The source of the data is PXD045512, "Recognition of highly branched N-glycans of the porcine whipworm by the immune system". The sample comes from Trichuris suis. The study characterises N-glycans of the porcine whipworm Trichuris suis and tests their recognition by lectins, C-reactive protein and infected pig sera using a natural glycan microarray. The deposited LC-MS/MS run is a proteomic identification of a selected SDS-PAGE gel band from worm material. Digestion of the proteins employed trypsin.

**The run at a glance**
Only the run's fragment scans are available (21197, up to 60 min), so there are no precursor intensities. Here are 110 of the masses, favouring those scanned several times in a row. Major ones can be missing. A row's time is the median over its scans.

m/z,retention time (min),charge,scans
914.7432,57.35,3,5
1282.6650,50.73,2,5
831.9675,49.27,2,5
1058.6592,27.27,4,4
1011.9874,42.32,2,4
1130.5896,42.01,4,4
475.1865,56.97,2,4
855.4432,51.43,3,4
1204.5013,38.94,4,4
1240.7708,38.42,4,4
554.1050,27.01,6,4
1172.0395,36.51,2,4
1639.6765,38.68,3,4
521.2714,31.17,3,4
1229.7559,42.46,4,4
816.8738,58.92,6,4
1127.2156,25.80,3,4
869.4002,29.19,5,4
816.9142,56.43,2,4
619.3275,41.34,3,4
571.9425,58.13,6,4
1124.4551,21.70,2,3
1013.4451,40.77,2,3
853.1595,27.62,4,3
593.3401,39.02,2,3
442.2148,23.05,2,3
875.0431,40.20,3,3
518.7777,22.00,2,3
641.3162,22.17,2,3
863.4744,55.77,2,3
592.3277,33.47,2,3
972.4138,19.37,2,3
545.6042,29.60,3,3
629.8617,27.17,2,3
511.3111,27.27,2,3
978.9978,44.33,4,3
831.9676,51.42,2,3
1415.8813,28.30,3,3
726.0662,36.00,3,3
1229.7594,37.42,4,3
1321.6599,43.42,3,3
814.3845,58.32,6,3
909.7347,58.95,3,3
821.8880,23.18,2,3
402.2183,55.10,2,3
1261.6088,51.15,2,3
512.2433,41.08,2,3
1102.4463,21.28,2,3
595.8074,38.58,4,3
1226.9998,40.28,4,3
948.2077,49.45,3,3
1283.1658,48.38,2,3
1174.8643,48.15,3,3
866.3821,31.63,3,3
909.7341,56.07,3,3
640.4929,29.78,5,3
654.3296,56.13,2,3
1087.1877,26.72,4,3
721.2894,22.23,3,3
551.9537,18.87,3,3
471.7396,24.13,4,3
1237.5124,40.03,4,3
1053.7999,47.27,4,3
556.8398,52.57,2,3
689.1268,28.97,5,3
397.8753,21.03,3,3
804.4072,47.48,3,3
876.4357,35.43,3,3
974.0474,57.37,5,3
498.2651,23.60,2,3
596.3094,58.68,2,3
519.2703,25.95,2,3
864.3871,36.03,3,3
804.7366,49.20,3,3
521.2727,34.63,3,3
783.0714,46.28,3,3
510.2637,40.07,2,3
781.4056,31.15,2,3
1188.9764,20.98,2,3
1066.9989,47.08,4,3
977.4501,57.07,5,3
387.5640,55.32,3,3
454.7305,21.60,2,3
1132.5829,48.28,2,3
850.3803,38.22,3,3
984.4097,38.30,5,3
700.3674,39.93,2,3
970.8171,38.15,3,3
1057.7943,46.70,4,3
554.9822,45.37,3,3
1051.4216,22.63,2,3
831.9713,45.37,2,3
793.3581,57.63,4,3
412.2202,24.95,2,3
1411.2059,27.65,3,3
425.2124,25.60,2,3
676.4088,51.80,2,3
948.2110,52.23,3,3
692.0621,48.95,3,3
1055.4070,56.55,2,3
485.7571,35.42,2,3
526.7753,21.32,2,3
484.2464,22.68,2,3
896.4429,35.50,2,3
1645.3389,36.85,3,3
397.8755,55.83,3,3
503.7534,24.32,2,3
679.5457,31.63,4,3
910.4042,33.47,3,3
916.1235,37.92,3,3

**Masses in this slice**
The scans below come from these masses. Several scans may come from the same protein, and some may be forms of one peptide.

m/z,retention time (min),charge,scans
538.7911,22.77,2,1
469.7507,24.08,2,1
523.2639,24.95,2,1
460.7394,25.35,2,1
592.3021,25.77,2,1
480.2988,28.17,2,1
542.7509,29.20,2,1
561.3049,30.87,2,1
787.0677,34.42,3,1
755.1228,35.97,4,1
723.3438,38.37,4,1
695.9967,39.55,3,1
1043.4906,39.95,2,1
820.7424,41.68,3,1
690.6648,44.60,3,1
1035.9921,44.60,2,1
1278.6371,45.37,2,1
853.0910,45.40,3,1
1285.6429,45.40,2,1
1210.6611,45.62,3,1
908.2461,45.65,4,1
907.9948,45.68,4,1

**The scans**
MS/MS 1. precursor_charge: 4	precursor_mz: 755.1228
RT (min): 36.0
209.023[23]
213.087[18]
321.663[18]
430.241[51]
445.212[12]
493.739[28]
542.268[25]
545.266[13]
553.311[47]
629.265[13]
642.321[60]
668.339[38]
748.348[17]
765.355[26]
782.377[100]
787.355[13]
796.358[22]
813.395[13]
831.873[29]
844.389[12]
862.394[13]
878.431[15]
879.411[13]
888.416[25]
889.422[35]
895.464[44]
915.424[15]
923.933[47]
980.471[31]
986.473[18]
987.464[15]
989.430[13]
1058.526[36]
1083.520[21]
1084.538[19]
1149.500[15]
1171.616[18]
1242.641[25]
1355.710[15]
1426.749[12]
Interpreted peaks:
  553.311 y4+
  668.339 y5+ +D
  782.377 y6+ +N
  895.464 y7+ +L
  1058.526 y8+ +Y
  1171.616 y9+ +L
  1242.641 y10+ +A
  1355.710 y11+ +L
  1426.749 y12+ +A
  748.348 b6+
  862.394 b7+ +N
  1149.500 b10+ +TAD
  796.358 b14++
  831.873 b15++ +A
  888.416 b16++ +L
  923.933 b17++ +A
  980.471 b18++ +L
  765.355 y6-NH3+
  878.431 y7-NH3+
  844.389 b7-H2O+
  787.355 b14-H2O++
  879.411 b16-H2O++
  915.424 b17-NH3++
Interpretation: KFELDDNTADFTGHALALYLNDSYKR, probability 90%
Likely also present: DPPEIHWEADSSSLHTLIMTDPDAPSR (4+, m/z 755.11): b2+ 213.087, y4+ 430.241, y5+ 545.266, y6+ 642.321, y9+ 989.430

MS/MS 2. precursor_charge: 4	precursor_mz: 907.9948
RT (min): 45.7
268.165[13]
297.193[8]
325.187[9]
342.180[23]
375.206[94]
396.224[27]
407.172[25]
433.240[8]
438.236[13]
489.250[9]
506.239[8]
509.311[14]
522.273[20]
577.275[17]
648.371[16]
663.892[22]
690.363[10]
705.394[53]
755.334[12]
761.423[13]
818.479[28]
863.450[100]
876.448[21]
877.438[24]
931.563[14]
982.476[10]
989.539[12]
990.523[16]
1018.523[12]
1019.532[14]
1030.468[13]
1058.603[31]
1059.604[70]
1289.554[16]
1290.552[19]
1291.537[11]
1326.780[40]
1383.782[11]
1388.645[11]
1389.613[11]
Interpreted peaks:
  438.236 y3+ +YQK
  648.371 y5+ +PI
  705.394 y6+ +G
  818.479 y7+ +L
  931.563 y8+ +L
  1326.780 y12+
  663.892 y12++
  407.172 b3+ +GWY
  506.239 b4+ +V
  577.275 b5+ +A
  690.363 b6+ +I
  268.165 internal LPG
  396.224 internal PGLQ
  509.311 internal PGLQL
Interpretation: GWYVAIVSTTVETDKPEAELLPGLQLLGPIYQK, probability 90%

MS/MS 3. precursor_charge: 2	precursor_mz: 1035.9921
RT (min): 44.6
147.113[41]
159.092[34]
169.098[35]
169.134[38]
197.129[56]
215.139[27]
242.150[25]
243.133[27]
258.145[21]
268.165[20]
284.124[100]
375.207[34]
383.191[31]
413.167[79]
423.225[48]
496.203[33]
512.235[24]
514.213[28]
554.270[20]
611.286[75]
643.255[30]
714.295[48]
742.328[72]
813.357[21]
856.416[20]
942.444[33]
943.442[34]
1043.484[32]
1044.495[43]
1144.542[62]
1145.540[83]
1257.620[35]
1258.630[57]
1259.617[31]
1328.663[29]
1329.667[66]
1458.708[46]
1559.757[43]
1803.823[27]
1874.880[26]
Interpreted peaks:
  147.113 y1+ +K
  423.225 y3+ +FE
  554.270 y4+ +M
  611.286 y5+ +G
  942.444 y8+ +SLM
  1043.484 y9+ +T
  1144.542 y10+ +T
  1257.620 y11+ +L
  197.129 b2+ +VP
  268.165 b3+ +A
  383.191 b4+ +D
  512.235 b5+ +E
  742.328 b7+ +TE
  813.357 b8+ +A
  1328.663 b13+
  258.145 y2-H2O+
  169.134 a2+
  169.098 internal PA
  215.139 internal LT
  284.124 internal PAD
  413.167 internal PADE
  514.213 internal PADET
  643.255 internal PADETE
  943.442 y8+ isotope
  1044.495 y9+ isotope
  1145.540 y10+ isotope
  1258.630 y11+ isotope
  1329.667 b13+ isotope
Interpretation: VPADETEALTTSLMGMFEK selected as M+1, probability 99%

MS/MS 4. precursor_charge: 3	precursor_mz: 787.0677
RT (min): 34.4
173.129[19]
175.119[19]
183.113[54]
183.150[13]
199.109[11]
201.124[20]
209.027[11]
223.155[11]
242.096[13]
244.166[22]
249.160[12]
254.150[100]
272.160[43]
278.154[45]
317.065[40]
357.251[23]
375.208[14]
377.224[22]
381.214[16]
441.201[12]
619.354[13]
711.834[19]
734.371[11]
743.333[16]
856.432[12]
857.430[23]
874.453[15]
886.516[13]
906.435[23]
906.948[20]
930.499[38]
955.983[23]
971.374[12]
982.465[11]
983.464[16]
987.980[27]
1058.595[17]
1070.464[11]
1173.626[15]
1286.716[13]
Interpreted peaks:
  278.154 y2+ +MK
  377.224 y3+ +V
  619.354 y5+ +EI
  734.371 y6+ +D
  930.499 y8+ +PV
  1058.595 y9+ +K
  1173.626 y10+ +D
  1286.716 y11+ +L
  906.435 y16++
  987.980 y17++ +Y
  201.124 b2+ +LS
  272.160 b3+ +A
  874.453 y16-CH4SO++
  955.983 y17-CH4SO++
  183.113 b2-H2O+
  254.150 b3-H2O+
  983.464 b18-NH3++
  173.129 a2+
  244.166 a3+
  441.201 internal PVDE
Interpretation: LSAIYGGTYM(ox)LDKPVDEIVMK, probability 99%

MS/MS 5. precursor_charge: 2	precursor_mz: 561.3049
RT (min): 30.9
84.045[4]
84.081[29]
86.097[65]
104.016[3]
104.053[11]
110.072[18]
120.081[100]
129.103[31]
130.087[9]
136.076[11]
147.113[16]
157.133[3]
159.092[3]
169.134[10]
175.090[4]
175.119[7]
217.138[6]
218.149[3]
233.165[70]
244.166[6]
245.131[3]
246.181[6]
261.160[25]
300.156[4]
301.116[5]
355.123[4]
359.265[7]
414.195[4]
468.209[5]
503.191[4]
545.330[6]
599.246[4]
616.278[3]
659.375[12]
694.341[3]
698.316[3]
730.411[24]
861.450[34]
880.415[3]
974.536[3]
Interpreted peaks:
  147.113 y1+ +K
  246.181 y2+ +V
  359.265 y3+ +L
  545.330 y5+ +GE
  659.375 y6+ +N
  730.411 y7+ +A
  861.450 y8+ +M
  974.536 y9+ +L
  261.160 b2+ +FL
  129.103 y1-H2O+
  130.087 y1-NH3+
  233.165 a2+
  217.138 internal LM-CO
  245.131 internal LM
  300.156 internal GEL
  301.116 internal NGE
  84.045 immonium E-H2O
  84.081 immonium K-NH3
  86.097 immonium L/I
  104.053 immonium M
  120.081 immonium F
Interpretation: FLMANGELVK, probability 99%

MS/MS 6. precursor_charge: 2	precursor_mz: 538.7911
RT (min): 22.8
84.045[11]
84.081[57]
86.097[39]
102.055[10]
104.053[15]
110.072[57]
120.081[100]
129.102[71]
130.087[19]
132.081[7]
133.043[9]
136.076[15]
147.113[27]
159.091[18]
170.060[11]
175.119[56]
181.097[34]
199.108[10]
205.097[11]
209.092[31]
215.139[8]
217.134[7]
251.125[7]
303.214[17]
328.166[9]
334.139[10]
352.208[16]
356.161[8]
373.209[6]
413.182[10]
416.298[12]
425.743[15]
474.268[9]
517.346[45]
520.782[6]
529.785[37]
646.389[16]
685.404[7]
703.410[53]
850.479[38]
Interpreted peaks:
  175.119 y1+ +R
  303.214 y2+ +K
  416.298 y3+ +I
  517.346 y4+ +T
  646.389 y5+ +E
  703.410 y6+ +G
  352.208 y6++
  850.479 y7+ +F
  425.743 y7++
  474.268 y8++ +P
  685.404 y6-H2O+
  209.092 b2-H2O+
  356.161 b3-H2O+
  413.182 b4-H2O+
  102.055 a1+
  199.108 a2+
  529.785 parent-H2O++
  205.097 internal FG
  215.139 internal TI
  334.139 internal FGE
  84.045 immonium E-H2O
  84.081 immonium K-NH3
  86.097 immonium L/I
  120.081 immonium F
Interpretation: EPFGETIKR, probability 99%

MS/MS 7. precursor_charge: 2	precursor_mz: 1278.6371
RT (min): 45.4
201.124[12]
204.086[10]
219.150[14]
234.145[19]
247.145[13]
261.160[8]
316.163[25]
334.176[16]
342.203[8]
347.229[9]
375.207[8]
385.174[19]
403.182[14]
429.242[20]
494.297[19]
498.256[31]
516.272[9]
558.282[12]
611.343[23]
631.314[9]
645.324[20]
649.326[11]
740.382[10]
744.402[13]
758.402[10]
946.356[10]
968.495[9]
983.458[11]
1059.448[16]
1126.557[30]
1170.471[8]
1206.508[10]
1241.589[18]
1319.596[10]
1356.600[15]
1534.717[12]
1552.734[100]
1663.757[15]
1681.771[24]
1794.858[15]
Interpreted peaks:
  234.145 y2+ +SK
  347.229 y3+ +I
  494.297 y4+ +F
  968.495 y8+
  1126.557 y10+ +GT
  1241.589 y11+ +D
  1356.600 y12+ +D
  1552.734 y14+ +PV
  1681.771 y15+ +E
  1794.858 y16+ +L
  247.145 b2+ +FV
  334.176 b3+ +S
  649.326 b6+ +ISD
  1534.717 y14-H2O+
  1663.757 y15-H2O+
  316.163 b3-H2O+
  631.314 b6-H2O+
  744.402 b7-H2O+
  219.150 a2+
  201.124 internal SI
  261.160 internal LF
  342.203 internal DLL
  403.182 internal SISD
Interpretation: FVSISDLLEPVDDGTC(cam)SNLFISK, probability 99%

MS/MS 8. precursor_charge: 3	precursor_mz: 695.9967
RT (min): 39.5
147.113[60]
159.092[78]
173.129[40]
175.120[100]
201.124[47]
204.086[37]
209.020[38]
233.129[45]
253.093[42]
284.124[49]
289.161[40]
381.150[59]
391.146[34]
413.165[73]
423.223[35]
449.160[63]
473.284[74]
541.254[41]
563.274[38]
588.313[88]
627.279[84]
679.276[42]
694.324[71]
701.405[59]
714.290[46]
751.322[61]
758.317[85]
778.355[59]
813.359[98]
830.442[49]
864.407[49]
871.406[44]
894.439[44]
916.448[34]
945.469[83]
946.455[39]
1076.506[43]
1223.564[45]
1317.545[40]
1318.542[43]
Interpreted peaks:
  147.113 y1+ +K
  423.223 y3+ +FE
  627.279 y5+ +GM(ox)
  758.317 y6+ +M
  871.406 y7+ +L
  813.359 b8+
  694.324 y6-CH4SO+
  894.439 y8-CH4SO+
Interpretation: VPADETEALTTSLMGM(ox)FEK, probability 90%

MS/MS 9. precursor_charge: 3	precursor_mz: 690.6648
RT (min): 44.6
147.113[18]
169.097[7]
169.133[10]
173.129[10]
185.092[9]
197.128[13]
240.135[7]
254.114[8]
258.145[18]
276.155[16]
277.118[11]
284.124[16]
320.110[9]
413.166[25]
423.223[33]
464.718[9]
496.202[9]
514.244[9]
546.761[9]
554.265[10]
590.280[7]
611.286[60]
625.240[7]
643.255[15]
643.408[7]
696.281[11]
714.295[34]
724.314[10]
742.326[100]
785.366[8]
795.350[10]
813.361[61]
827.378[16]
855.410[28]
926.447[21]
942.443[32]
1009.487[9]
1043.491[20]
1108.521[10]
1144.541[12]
Compared with scan 8, the neutral mass is about 16.00 Da lighter. Recurring here: that scan's b8+, y1+ and y3+. Moved by the same mass: that scan's y5+ to 611.286, y7+ to 855.410.
Interpreted peaks:
  147.113 y1+ +K
  276.155 y2+ +E
  423.223 y3+ +F
  554.265 y4+ +M
  611.286 y5+ +G
  855.410 y7+ +LM
  942.443 y8+ +S
  1043.491 y9+ +T
  1144.541 y10+ +T
  197.128 b2+ +VP
  742.326 b7+
  813.361 b8+ +A
  926.447 b9+ +L
  258.145 y2-H2O+
  724.314 b7-H2O+
  795.350 b8-H2O+
  1009.487 b10-H2O+
  169.133 a2+
  785.366 a8+
  169.097 internal PA
  277.118 internal FE
  284.124 internal PAD
  320.110 internal MGM
  413.166 internal PADE
  643.255 internal PADETE
Interpretation: VPADETEALTTSLMGMFEK, probability 99%

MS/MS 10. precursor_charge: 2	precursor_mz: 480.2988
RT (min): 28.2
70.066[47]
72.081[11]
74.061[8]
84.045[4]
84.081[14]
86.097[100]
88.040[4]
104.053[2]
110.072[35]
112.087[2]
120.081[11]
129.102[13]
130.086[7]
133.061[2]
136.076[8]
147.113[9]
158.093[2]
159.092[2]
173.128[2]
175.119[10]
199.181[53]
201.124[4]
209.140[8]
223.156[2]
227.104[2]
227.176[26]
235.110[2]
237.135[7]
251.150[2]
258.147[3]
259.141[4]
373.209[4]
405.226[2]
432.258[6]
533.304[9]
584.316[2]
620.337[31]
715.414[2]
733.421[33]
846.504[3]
Interpreted peaks:
  175.119 y1+ +R
  432.258 y4+ +GVT
  533.304 y5+ +T
  620.337 y6+ +S
  733.421 y7+ +L
  846.504 y8+ +L
  227.176 b2+ +LL
  158.093 y1-NH3+
  259.141 y2-NH3+
  715.414 y7-H2O+
  199.181 a2+
  173.128 internal LS-CO
  201.124 internal LS
  258.147 internal TGV
  72.081 immonium V
  74.061 immonium T
  86.097 immonium L/I
  112.087 immonium R-NH3
Interpretation: LLLSTGVTR, probability 99%

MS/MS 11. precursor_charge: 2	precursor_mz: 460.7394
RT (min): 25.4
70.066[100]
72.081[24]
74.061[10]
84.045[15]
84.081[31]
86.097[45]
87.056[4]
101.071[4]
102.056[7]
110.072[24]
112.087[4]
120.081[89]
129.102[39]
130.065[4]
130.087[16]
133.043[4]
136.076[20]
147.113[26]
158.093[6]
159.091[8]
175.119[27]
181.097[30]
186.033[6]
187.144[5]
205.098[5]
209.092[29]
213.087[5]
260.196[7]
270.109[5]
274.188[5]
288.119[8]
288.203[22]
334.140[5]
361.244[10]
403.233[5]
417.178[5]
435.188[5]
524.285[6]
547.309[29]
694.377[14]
Relative to scan 6, this peptide measures about 156.10 Da lighter. Moved by the same mass: scan 6's y2+ to 147.113 (y1+ here), y3+ to 260.196 (y2+ here), y4+ to 361.244 (y3+ here), y6+ to 547.309 (y5+ here), y7+ to 694.377 (y6+ here).
Interpreted peaks:
  147.113 y1+ +K
  260.196 y2+ +I
  361.244 y3+ +T
  547.309 y5+ +GE
  694.377 y6+ +F
  129.102 y1-H2O+
  130.087 y1-NH3+
  209.092 b2-H2O+
  102.056 a1+
  205.098 internal FG
  270.109 internal GET-H2O
  288.119 internal GET
  334.140 internal FGE
  435.188 internal FGET
  70.066 immonium P
  74.061 immonium T
  84.045 immonium E-H2O
  84.081 immonium K-NH3
  86.097 immonium L/I
  120.081 immonium F
Interpretation: EPFGETIK, probability 90%

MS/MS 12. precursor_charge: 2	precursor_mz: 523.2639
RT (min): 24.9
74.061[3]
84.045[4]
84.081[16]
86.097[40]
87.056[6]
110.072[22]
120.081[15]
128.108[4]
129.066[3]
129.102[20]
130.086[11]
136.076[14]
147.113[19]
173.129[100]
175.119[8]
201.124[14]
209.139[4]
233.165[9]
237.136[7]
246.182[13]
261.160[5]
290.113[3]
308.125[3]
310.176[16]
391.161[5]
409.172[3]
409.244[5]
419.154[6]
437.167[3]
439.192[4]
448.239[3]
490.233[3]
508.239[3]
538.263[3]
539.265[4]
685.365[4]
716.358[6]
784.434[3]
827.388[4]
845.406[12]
Interpreted peaks:
  147.113 y1+ +K
  310.176 y2+ +Y
  409.244 y3+ +V
  716.358 y6+ +GSY
  845.406 y7+ +E
  201.124 b2+ +SI
  129.102 y1-H2O+
  130.086 y1-NH3+
  827.388 y7-H2O+
  173.129 a2+
  290.113 internal GSY-H2O
  308.125 internal GSY
  437.167 internal EGSY
  84.045 immonium E-H2O
  84.081 immonium K-NH3
  86.097 immonium L/I
  136.076 immonium Y
Interpretation: SIEGSYVYK, probability 99%

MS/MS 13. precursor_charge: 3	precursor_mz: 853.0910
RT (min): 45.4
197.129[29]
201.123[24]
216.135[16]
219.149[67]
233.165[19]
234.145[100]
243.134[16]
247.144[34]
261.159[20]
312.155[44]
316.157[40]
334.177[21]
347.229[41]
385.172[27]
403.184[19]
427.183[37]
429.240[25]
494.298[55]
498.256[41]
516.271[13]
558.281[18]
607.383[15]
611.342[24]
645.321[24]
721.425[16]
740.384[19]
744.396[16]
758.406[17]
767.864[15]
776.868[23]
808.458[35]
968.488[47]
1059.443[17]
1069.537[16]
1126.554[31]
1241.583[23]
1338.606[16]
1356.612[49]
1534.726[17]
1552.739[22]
Interpreted peaks:
  234.145 y2+ +SK
  347.229 y3+ +I
  494.298 y4+ +F
  607.383 y5+ +L
  721.425 y6+ +N
  808.458 y7+ +S
  968.488 y8+ +C(cam)
  1069.537 y9+ +T
  1126.554 y10+ +G
  1241.583 y11+ +D
  1356.612 y12+ +D
  1552.739 y14+ +PV
  776.868 y14++
  247.144 b2+ +FV
  334.177 b3+ +S
  216.135 y2-H2O+
  1338.606 y12-H2O+
  1534.726 y14-H2O+
  767.864 y14-H2O++
  744.396 b7-H2O+
  219.149 a2+
  197.129 internal PV
  201.123 internal SI
  233.165 internal LF-CO
  243.134 internal LE
  261.159 internal LF
  312.155 internal PVD
  403.184 internal SISD
  427.183 internal PVDD
Interpretation: FVSISDLLEPVDDGTC(cam)SNLFISK selected as M+1, probability 99%

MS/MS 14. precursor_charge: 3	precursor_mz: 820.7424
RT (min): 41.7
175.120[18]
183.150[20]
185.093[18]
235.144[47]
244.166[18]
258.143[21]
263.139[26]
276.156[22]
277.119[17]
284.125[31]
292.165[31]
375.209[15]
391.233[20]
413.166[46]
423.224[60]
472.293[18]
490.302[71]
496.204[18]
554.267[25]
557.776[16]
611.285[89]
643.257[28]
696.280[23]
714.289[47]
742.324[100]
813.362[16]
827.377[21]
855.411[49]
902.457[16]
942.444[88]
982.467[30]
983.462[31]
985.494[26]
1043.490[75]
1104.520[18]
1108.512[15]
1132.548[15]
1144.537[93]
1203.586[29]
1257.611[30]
Compared with scan 9, this peptide measures about 390.23 Da heavier. Shared peaks include that scan's y2+, y3+, y4+, y5+, y7+, y8+, y9+ and y10+. Shifted by that mass: that scan's b7+ to 1132.548 (b10+ here), b8+ to 1203.586 (b11+ here).
Interpreted peaks:
  276.156 y2+ +EK
  423.224 y3+ +F
  554.267 y4+ +M
  611.285 y5+ +G
  742.324 y6+ +M
  855.411 y7+ +L
  942.444 y8+ +S
  1043.490 y9+ +T
  1144.537 y10+ +T
  1257.611 y11+ +L
  263.139 b2+ +VY
  391.233 b3+ +K
  490.302 b4+ +V
  902.457 b8+
  1132.548 b10+ +TE
  1203.586 b11+ +A
  258.143 y2-H2O+
  472.293 b4-H2O+
  985.494 b9-H2O+
  557.776 b10-H2O++
  235.144 a2+
  277.119 internal FE
  284.125 internal PAD
  292.165 internal YK
  413.166 internal PADE
  643.257 internal PADETE
Interpretation: VYKVPADETEALTTSLMGMFEK, probability 99%

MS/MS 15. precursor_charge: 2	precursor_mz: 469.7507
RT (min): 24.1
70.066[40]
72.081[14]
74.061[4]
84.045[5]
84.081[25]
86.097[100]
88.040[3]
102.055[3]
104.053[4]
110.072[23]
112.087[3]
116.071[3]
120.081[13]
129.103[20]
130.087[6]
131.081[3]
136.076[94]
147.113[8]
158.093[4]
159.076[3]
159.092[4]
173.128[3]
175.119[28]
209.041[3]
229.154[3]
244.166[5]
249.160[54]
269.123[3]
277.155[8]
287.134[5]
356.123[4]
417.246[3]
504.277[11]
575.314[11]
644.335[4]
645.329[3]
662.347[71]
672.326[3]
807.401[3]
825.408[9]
Interpreted peaks:
  175.119 y1+ +R
  417.246 y3+ +LE
  504.277 y4+ +S
  575.314 y5+ +A
  662.347 y6+ +S
  825.408 y7+ +Y
  277.155 b2+ +LY
  158.093 y1-NH3+
  287.134 y2-NH3+
  644.335 y6-H2O+
  807.401 y7-H2O+
  249.160 a2+
  131.081 internal SA-CO
  159.076 internal SA
  84.045 immonium E-H2O
  86.097 immonium L/I
  102.055 immonium E
  112.087 immonium R-NH3
  136.076 immonium Y
Interpretation: LYSASLER, probability 99%

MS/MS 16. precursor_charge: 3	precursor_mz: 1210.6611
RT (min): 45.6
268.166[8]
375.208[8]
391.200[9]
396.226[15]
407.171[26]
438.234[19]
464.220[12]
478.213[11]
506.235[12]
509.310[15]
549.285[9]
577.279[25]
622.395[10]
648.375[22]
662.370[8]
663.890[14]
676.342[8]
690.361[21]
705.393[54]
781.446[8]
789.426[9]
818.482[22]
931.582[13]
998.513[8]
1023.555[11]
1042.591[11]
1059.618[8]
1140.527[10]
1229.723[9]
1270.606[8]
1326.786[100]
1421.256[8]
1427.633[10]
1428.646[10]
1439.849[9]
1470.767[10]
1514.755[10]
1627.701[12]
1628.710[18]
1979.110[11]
Interpreted peaks:
  438.234 y3+ +YQK
  648.375 y5+ +PI
  705.393 y6+ +G
  818.482 y7+ +L
  1059.618 y9+ +QL
  1229.723 y11+ +GL
  1326.786 y12+ +P
  663.890 y12++
  1439.849 y13+ +L
  1979.110 y18+
  407.171 b3+ +GWY
  506.235 b4+ +V
  577.279 b5+ +A
  690.361 b6+ +I
  789.426 b7+ +V
  1042.591 y9-NH3+
  549.285 a5+
  268.166 internal LPG
  396.226 internal PGLQ
  509.310 internal PGLQL
  622.395 internal PGLQLL
Interpretation: GWYVAIVSTTVETDKPEAELLPGLQLLGPIYQK selected as M+1, probability 90%

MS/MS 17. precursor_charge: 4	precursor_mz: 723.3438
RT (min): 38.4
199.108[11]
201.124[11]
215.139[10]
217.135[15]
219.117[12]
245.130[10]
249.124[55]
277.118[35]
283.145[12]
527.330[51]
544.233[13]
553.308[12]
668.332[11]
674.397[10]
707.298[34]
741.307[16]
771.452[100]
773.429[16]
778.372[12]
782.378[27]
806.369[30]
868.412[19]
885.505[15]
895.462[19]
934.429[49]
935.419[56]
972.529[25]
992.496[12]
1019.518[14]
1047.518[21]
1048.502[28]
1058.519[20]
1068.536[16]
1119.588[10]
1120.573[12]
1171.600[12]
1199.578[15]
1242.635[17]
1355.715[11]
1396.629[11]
Compared with scan 1, this peptide measures about 127.12 Da lighter. Shared peaks include that scan's y4+, y5+, y6+, y7+, y8+, y9+, y10+ and y11+.
Interpreted peaks:
  553.308 y4+
  668.332 y5+ +D
  782.378 y6+ +N
  895.462 y7+ +L
  1058.519 y8+ +Y
  1171.600 y9+ +L
  1242.635 y10+ +A
  1355.715 y11+ +L
  992.496 y17++
  277.118 b2+ +FE
  1019.518 y18-NH3++
  249.124 a2+
Interpretation: FELDDN(deam)TADFTGHALALYLNDSYKR, probability 70%; alternatively FELDDNTADFTGHALALYLNDSYKR selected as M+1, probability 20%

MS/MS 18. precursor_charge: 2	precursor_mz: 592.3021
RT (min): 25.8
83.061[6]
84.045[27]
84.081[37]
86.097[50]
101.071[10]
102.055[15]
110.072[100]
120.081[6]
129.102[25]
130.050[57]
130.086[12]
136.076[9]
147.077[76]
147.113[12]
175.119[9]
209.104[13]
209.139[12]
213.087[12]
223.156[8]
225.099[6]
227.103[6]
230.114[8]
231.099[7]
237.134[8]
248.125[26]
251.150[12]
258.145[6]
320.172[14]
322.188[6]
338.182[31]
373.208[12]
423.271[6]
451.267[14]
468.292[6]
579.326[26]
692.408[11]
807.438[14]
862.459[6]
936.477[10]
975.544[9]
Interpreted peaks:
  147.077 y1+ +Q
  248.125 y2+ +T
  338.182 b3+ +ISH
  451.267 b4+ +L
  579.326 b5+ +Q
  692.408 b6+ +L
  807.438 b7+ +D
  936.477 b8+ +E
  130.050 y1-NH3+
  230.114 y2-H2O+
  231.099 y2-NH3+
  320.172 b3-H2O+
  423.271 a4+
  223.156 internal HL-CO
  225.099 internal SH
  251.150 internal HL
  84.045 immonium E-H2O
  86.097 immonium L/I
  101.071 immonium Q
  102.055 immonium E
  110.072 immonium H
Interpretation: ISHLQLDETQ, probability 99%

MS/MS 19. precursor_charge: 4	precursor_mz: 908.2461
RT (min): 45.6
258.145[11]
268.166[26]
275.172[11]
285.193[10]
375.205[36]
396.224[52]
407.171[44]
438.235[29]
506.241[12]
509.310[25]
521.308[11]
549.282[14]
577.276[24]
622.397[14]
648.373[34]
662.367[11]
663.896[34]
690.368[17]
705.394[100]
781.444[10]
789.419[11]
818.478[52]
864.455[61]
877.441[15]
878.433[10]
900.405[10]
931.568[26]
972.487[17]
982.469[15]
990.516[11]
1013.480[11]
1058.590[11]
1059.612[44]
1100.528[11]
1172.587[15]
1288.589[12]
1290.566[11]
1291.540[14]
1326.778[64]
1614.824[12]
Interpreted peaks:
  275.172 y2+ +QK
  438.235 y3+ +Y
  648.373 y5+ +PI
  705.394 y6+ +G
  818.478 y7+ +L
  931.568 y8+ +L
  1059.612 y9+ +Q
  1326.778 y12+ +PGL
  663.896 y12++
  407.171 b3+ +GWY
  506.241 b4+ +V
  577.276 b5+ +A
  690.368 b6+ +I
  789.419 b7+ +V
  258.145 y2-NH3+
  549.282 a5+
  662.367 a6+
  268.166 internal LPG
  396.224 internal PGLQ
  509.310 internal PGLQL
  622.397 internal PGLQLL
Interpretation: GWYVAIVSTTVETDKPEAELLPGLQLLGPIYQK selected as M+1, probability 90%

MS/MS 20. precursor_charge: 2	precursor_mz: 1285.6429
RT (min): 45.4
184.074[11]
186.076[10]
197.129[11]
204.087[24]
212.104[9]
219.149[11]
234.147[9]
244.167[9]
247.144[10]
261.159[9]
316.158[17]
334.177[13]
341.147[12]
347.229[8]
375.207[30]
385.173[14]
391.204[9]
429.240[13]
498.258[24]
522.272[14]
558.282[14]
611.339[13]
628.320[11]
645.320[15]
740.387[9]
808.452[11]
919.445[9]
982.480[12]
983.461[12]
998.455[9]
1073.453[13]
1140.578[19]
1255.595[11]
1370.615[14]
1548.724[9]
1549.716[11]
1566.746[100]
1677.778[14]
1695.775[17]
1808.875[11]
Compared with scan 7, the neutral mass is about 14.01 Da heavier. Recurring here: scan 7's b2+, b3+, y2+ and y3+. Shifted by that mass: that scan's y10+ to 1140.578, y11+ to 1255.595, y12+ to 1370.615, y14+ to 1566.746, y15+ to 1695.775.
Interpreted peaks:
  234.147 y2+ +SK
  347.229 y3+ +I
  808.452 y7+
  1140.578 y10+ +GTC(pam)
  1255.595 y11+ +D
  1370.615 y12+ +D
  1566.746 y14+ +PV
  1695.775 y15+ +E
  1808.875 y16+ +L
  247.144 b2+ +FV
  334.177 b3+ +S
  1548.724 y14-H2O+
  1549.716 y14-NH3+
  1677.778 y15-H2O+
  219.149 a2+
  197.129 internal PV
  261.159 internal LF
Interpretation: FVSISDLLEPVDDGTC(pam)SNLFISK, probability 70%

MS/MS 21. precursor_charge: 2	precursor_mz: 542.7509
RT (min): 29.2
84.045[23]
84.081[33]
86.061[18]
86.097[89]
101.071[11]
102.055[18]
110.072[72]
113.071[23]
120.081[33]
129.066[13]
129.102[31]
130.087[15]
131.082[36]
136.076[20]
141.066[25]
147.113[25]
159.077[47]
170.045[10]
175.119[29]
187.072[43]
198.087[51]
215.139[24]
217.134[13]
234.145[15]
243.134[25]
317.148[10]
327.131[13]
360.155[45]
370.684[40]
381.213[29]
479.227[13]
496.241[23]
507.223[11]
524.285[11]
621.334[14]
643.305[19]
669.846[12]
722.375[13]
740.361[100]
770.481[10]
Interpreted peaks:
  147.113 y1+ +K
  234.145 y2+ +S
  381.213 y3+ +F
  496.241 y4+ +D
  643.305 y5+ +F
  740.361 y6+ +P
  370.684 y6++
  159.077 b2+ +GT
  129.102 y1-H2O+
  130.087 y1-NH3+
  141.066 b2-H2O+
  198.087 b3-H2O+
  327.131 b4-H2O+
  131.082 a2+
  187.072 internal GE
  360.155 internal PFD
  507.223 internal PFDF
  84.045 immonium E-H2O
  84.081 immonium K-NH3
  102.055 immonium E
  120.081 immonium F
Interpretation: GTGEPFDFSK, probability 99%

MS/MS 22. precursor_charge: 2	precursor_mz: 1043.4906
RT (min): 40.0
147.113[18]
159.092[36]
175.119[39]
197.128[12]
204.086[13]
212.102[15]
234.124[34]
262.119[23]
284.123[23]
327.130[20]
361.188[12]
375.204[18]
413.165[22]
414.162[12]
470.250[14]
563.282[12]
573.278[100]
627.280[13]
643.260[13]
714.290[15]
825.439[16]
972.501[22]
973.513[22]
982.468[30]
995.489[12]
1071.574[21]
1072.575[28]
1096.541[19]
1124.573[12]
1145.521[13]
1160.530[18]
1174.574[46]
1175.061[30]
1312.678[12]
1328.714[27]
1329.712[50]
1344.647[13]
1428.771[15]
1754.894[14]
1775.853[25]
Relative to scan 9, this peptide measures about 15.99 Da heavier. Recurring here: that scan's b2+ and y1+. Moved by the same mass: scan 9's y5+ to 627.280, y10+ to 1160.530.
Interpreted peaks:
  147.113 y1+ +K
  627.280 y5+
  1160.530 y10+
  1344.647 y12+ +AL
  197.128 b2+ +VP
  563.282 y5-CH4SO+
  995.489 y9-CH4SO+
Interpretation: VPADETEALTTSLMGM(ox)FEK, probability 90%

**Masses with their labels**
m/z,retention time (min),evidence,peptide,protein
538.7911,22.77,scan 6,EPFGETIKR,Rab GDP dissociation inhibitor (A0A085MJ42)
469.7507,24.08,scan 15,LYSASLER,Rab GDP dissociation inhibitor (A0A085MJ42)
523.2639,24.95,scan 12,SIEGSYVYK,Rab GDP dissociation inhibitor (A0A085MJ42)
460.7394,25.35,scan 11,EPFGETIK,Rab GDP dissociation inhibitor (A0A085MJ42)
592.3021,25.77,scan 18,ISHLQLDETQ,Rab GDP dissociation inhibitor (A0A085MJ42)
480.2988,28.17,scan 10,LLLSTGVTR,Rab GDP dissociation inhibitor (A0A085MJ42)
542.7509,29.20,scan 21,GTGEPFDFSK,Rab GDP dissociation inhibitor (A0A085MJ42)
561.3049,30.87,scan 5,FLMANGELVK,Rab GDP dissociation inhibitor (A0A085MJ42)
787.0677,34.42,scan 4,LSAIYGGTYM(ox)LDKPVDEIVMK,Rab GDP dissociation inhibitor (A0A085MJ42)
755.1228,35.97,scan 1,KFELDDNTADFTGHALALYLNDSYKR,Rab GDP dissociation inhibitor (A0A085MJ42)
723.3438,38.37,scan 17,FELDDN(deam)TADFTGHALALYLNDSYKR (uncertain),Rab GDP dissociation inhibitor (A0A085MJ42)
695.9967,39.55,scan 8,VPADETEALTTSLMGM(ox)FEK,Rab GDP dissociation inhibitor (A0A085MJ42)
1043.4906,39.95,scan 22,VPADETEALTTSLMGM(ox)FEK,Rab GDP dissociation inhibitor (A0A085MJ42)
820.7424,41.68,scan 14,VYKVPADETEALTTSLMGMFEK,Rab GDP dissociation inhibitor (A0A085MJ42)
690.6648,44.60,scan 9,VPADETEALTTSLMGMFEK,Rab GDP dissociation inhibitor (A0A085MJ42)
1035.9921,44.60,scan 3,VPADETEALTTSLMGMFEK selected as M+1,Rab GDP dissociation inhibitor (A0A085MJ42)
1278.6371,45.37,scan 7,FVSISDLLEPVDDGTC(cam)SNLFISK,Rab GDP dissociation inhibitor (A0A085MJ42)
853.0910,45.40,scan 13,FVSISDLLEPVDDGTC(cam)SNLFISK selected as M+1,Rab GDP dissociation inhibitor (A0A085MJ42)
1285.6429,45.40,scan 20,FVSISDLLEPVDDGTC(pam)SNLFISK (uncertain),"Rab GDP dissociation inhibitor (A0A085MJ42), if the peptide is right"
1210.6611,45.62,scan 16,GWYVAIVSTTVETDKPEAELLPGLQLLGPIYQK selected as M+1,Rab GDP dissociation inhibitor (A0A085MJ42)
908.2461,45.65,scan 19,GWYVAIVSTTVETDKPEAELLPGLQLLGPIYQK selected as M+1,Rab GDP dissociation inhibitor (A0A085MJ42)
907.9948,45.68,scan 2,GWYVAIVSTTVETDKPEAELLPGLQLLGPIYQK,Rab GDP dissociation inhibitor (A0A085MJ42)

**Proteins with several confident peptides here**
- Scans 1, 2, 3, 4, 5, 6, 7, 8, 9, 10, 11, 12, 13, 14, 15, 16, 17, 18, 19, 21 and 22: 15 peptides of Rab GDP dissociation inhibitor (M513_01749, A0A085MJ42). These scans cover residues 80-98, 104-112, 116-137, 174-208, 211-218, 241-261, 347-402 and 424-443 of its 443 residues. Scan 20 may belong here too.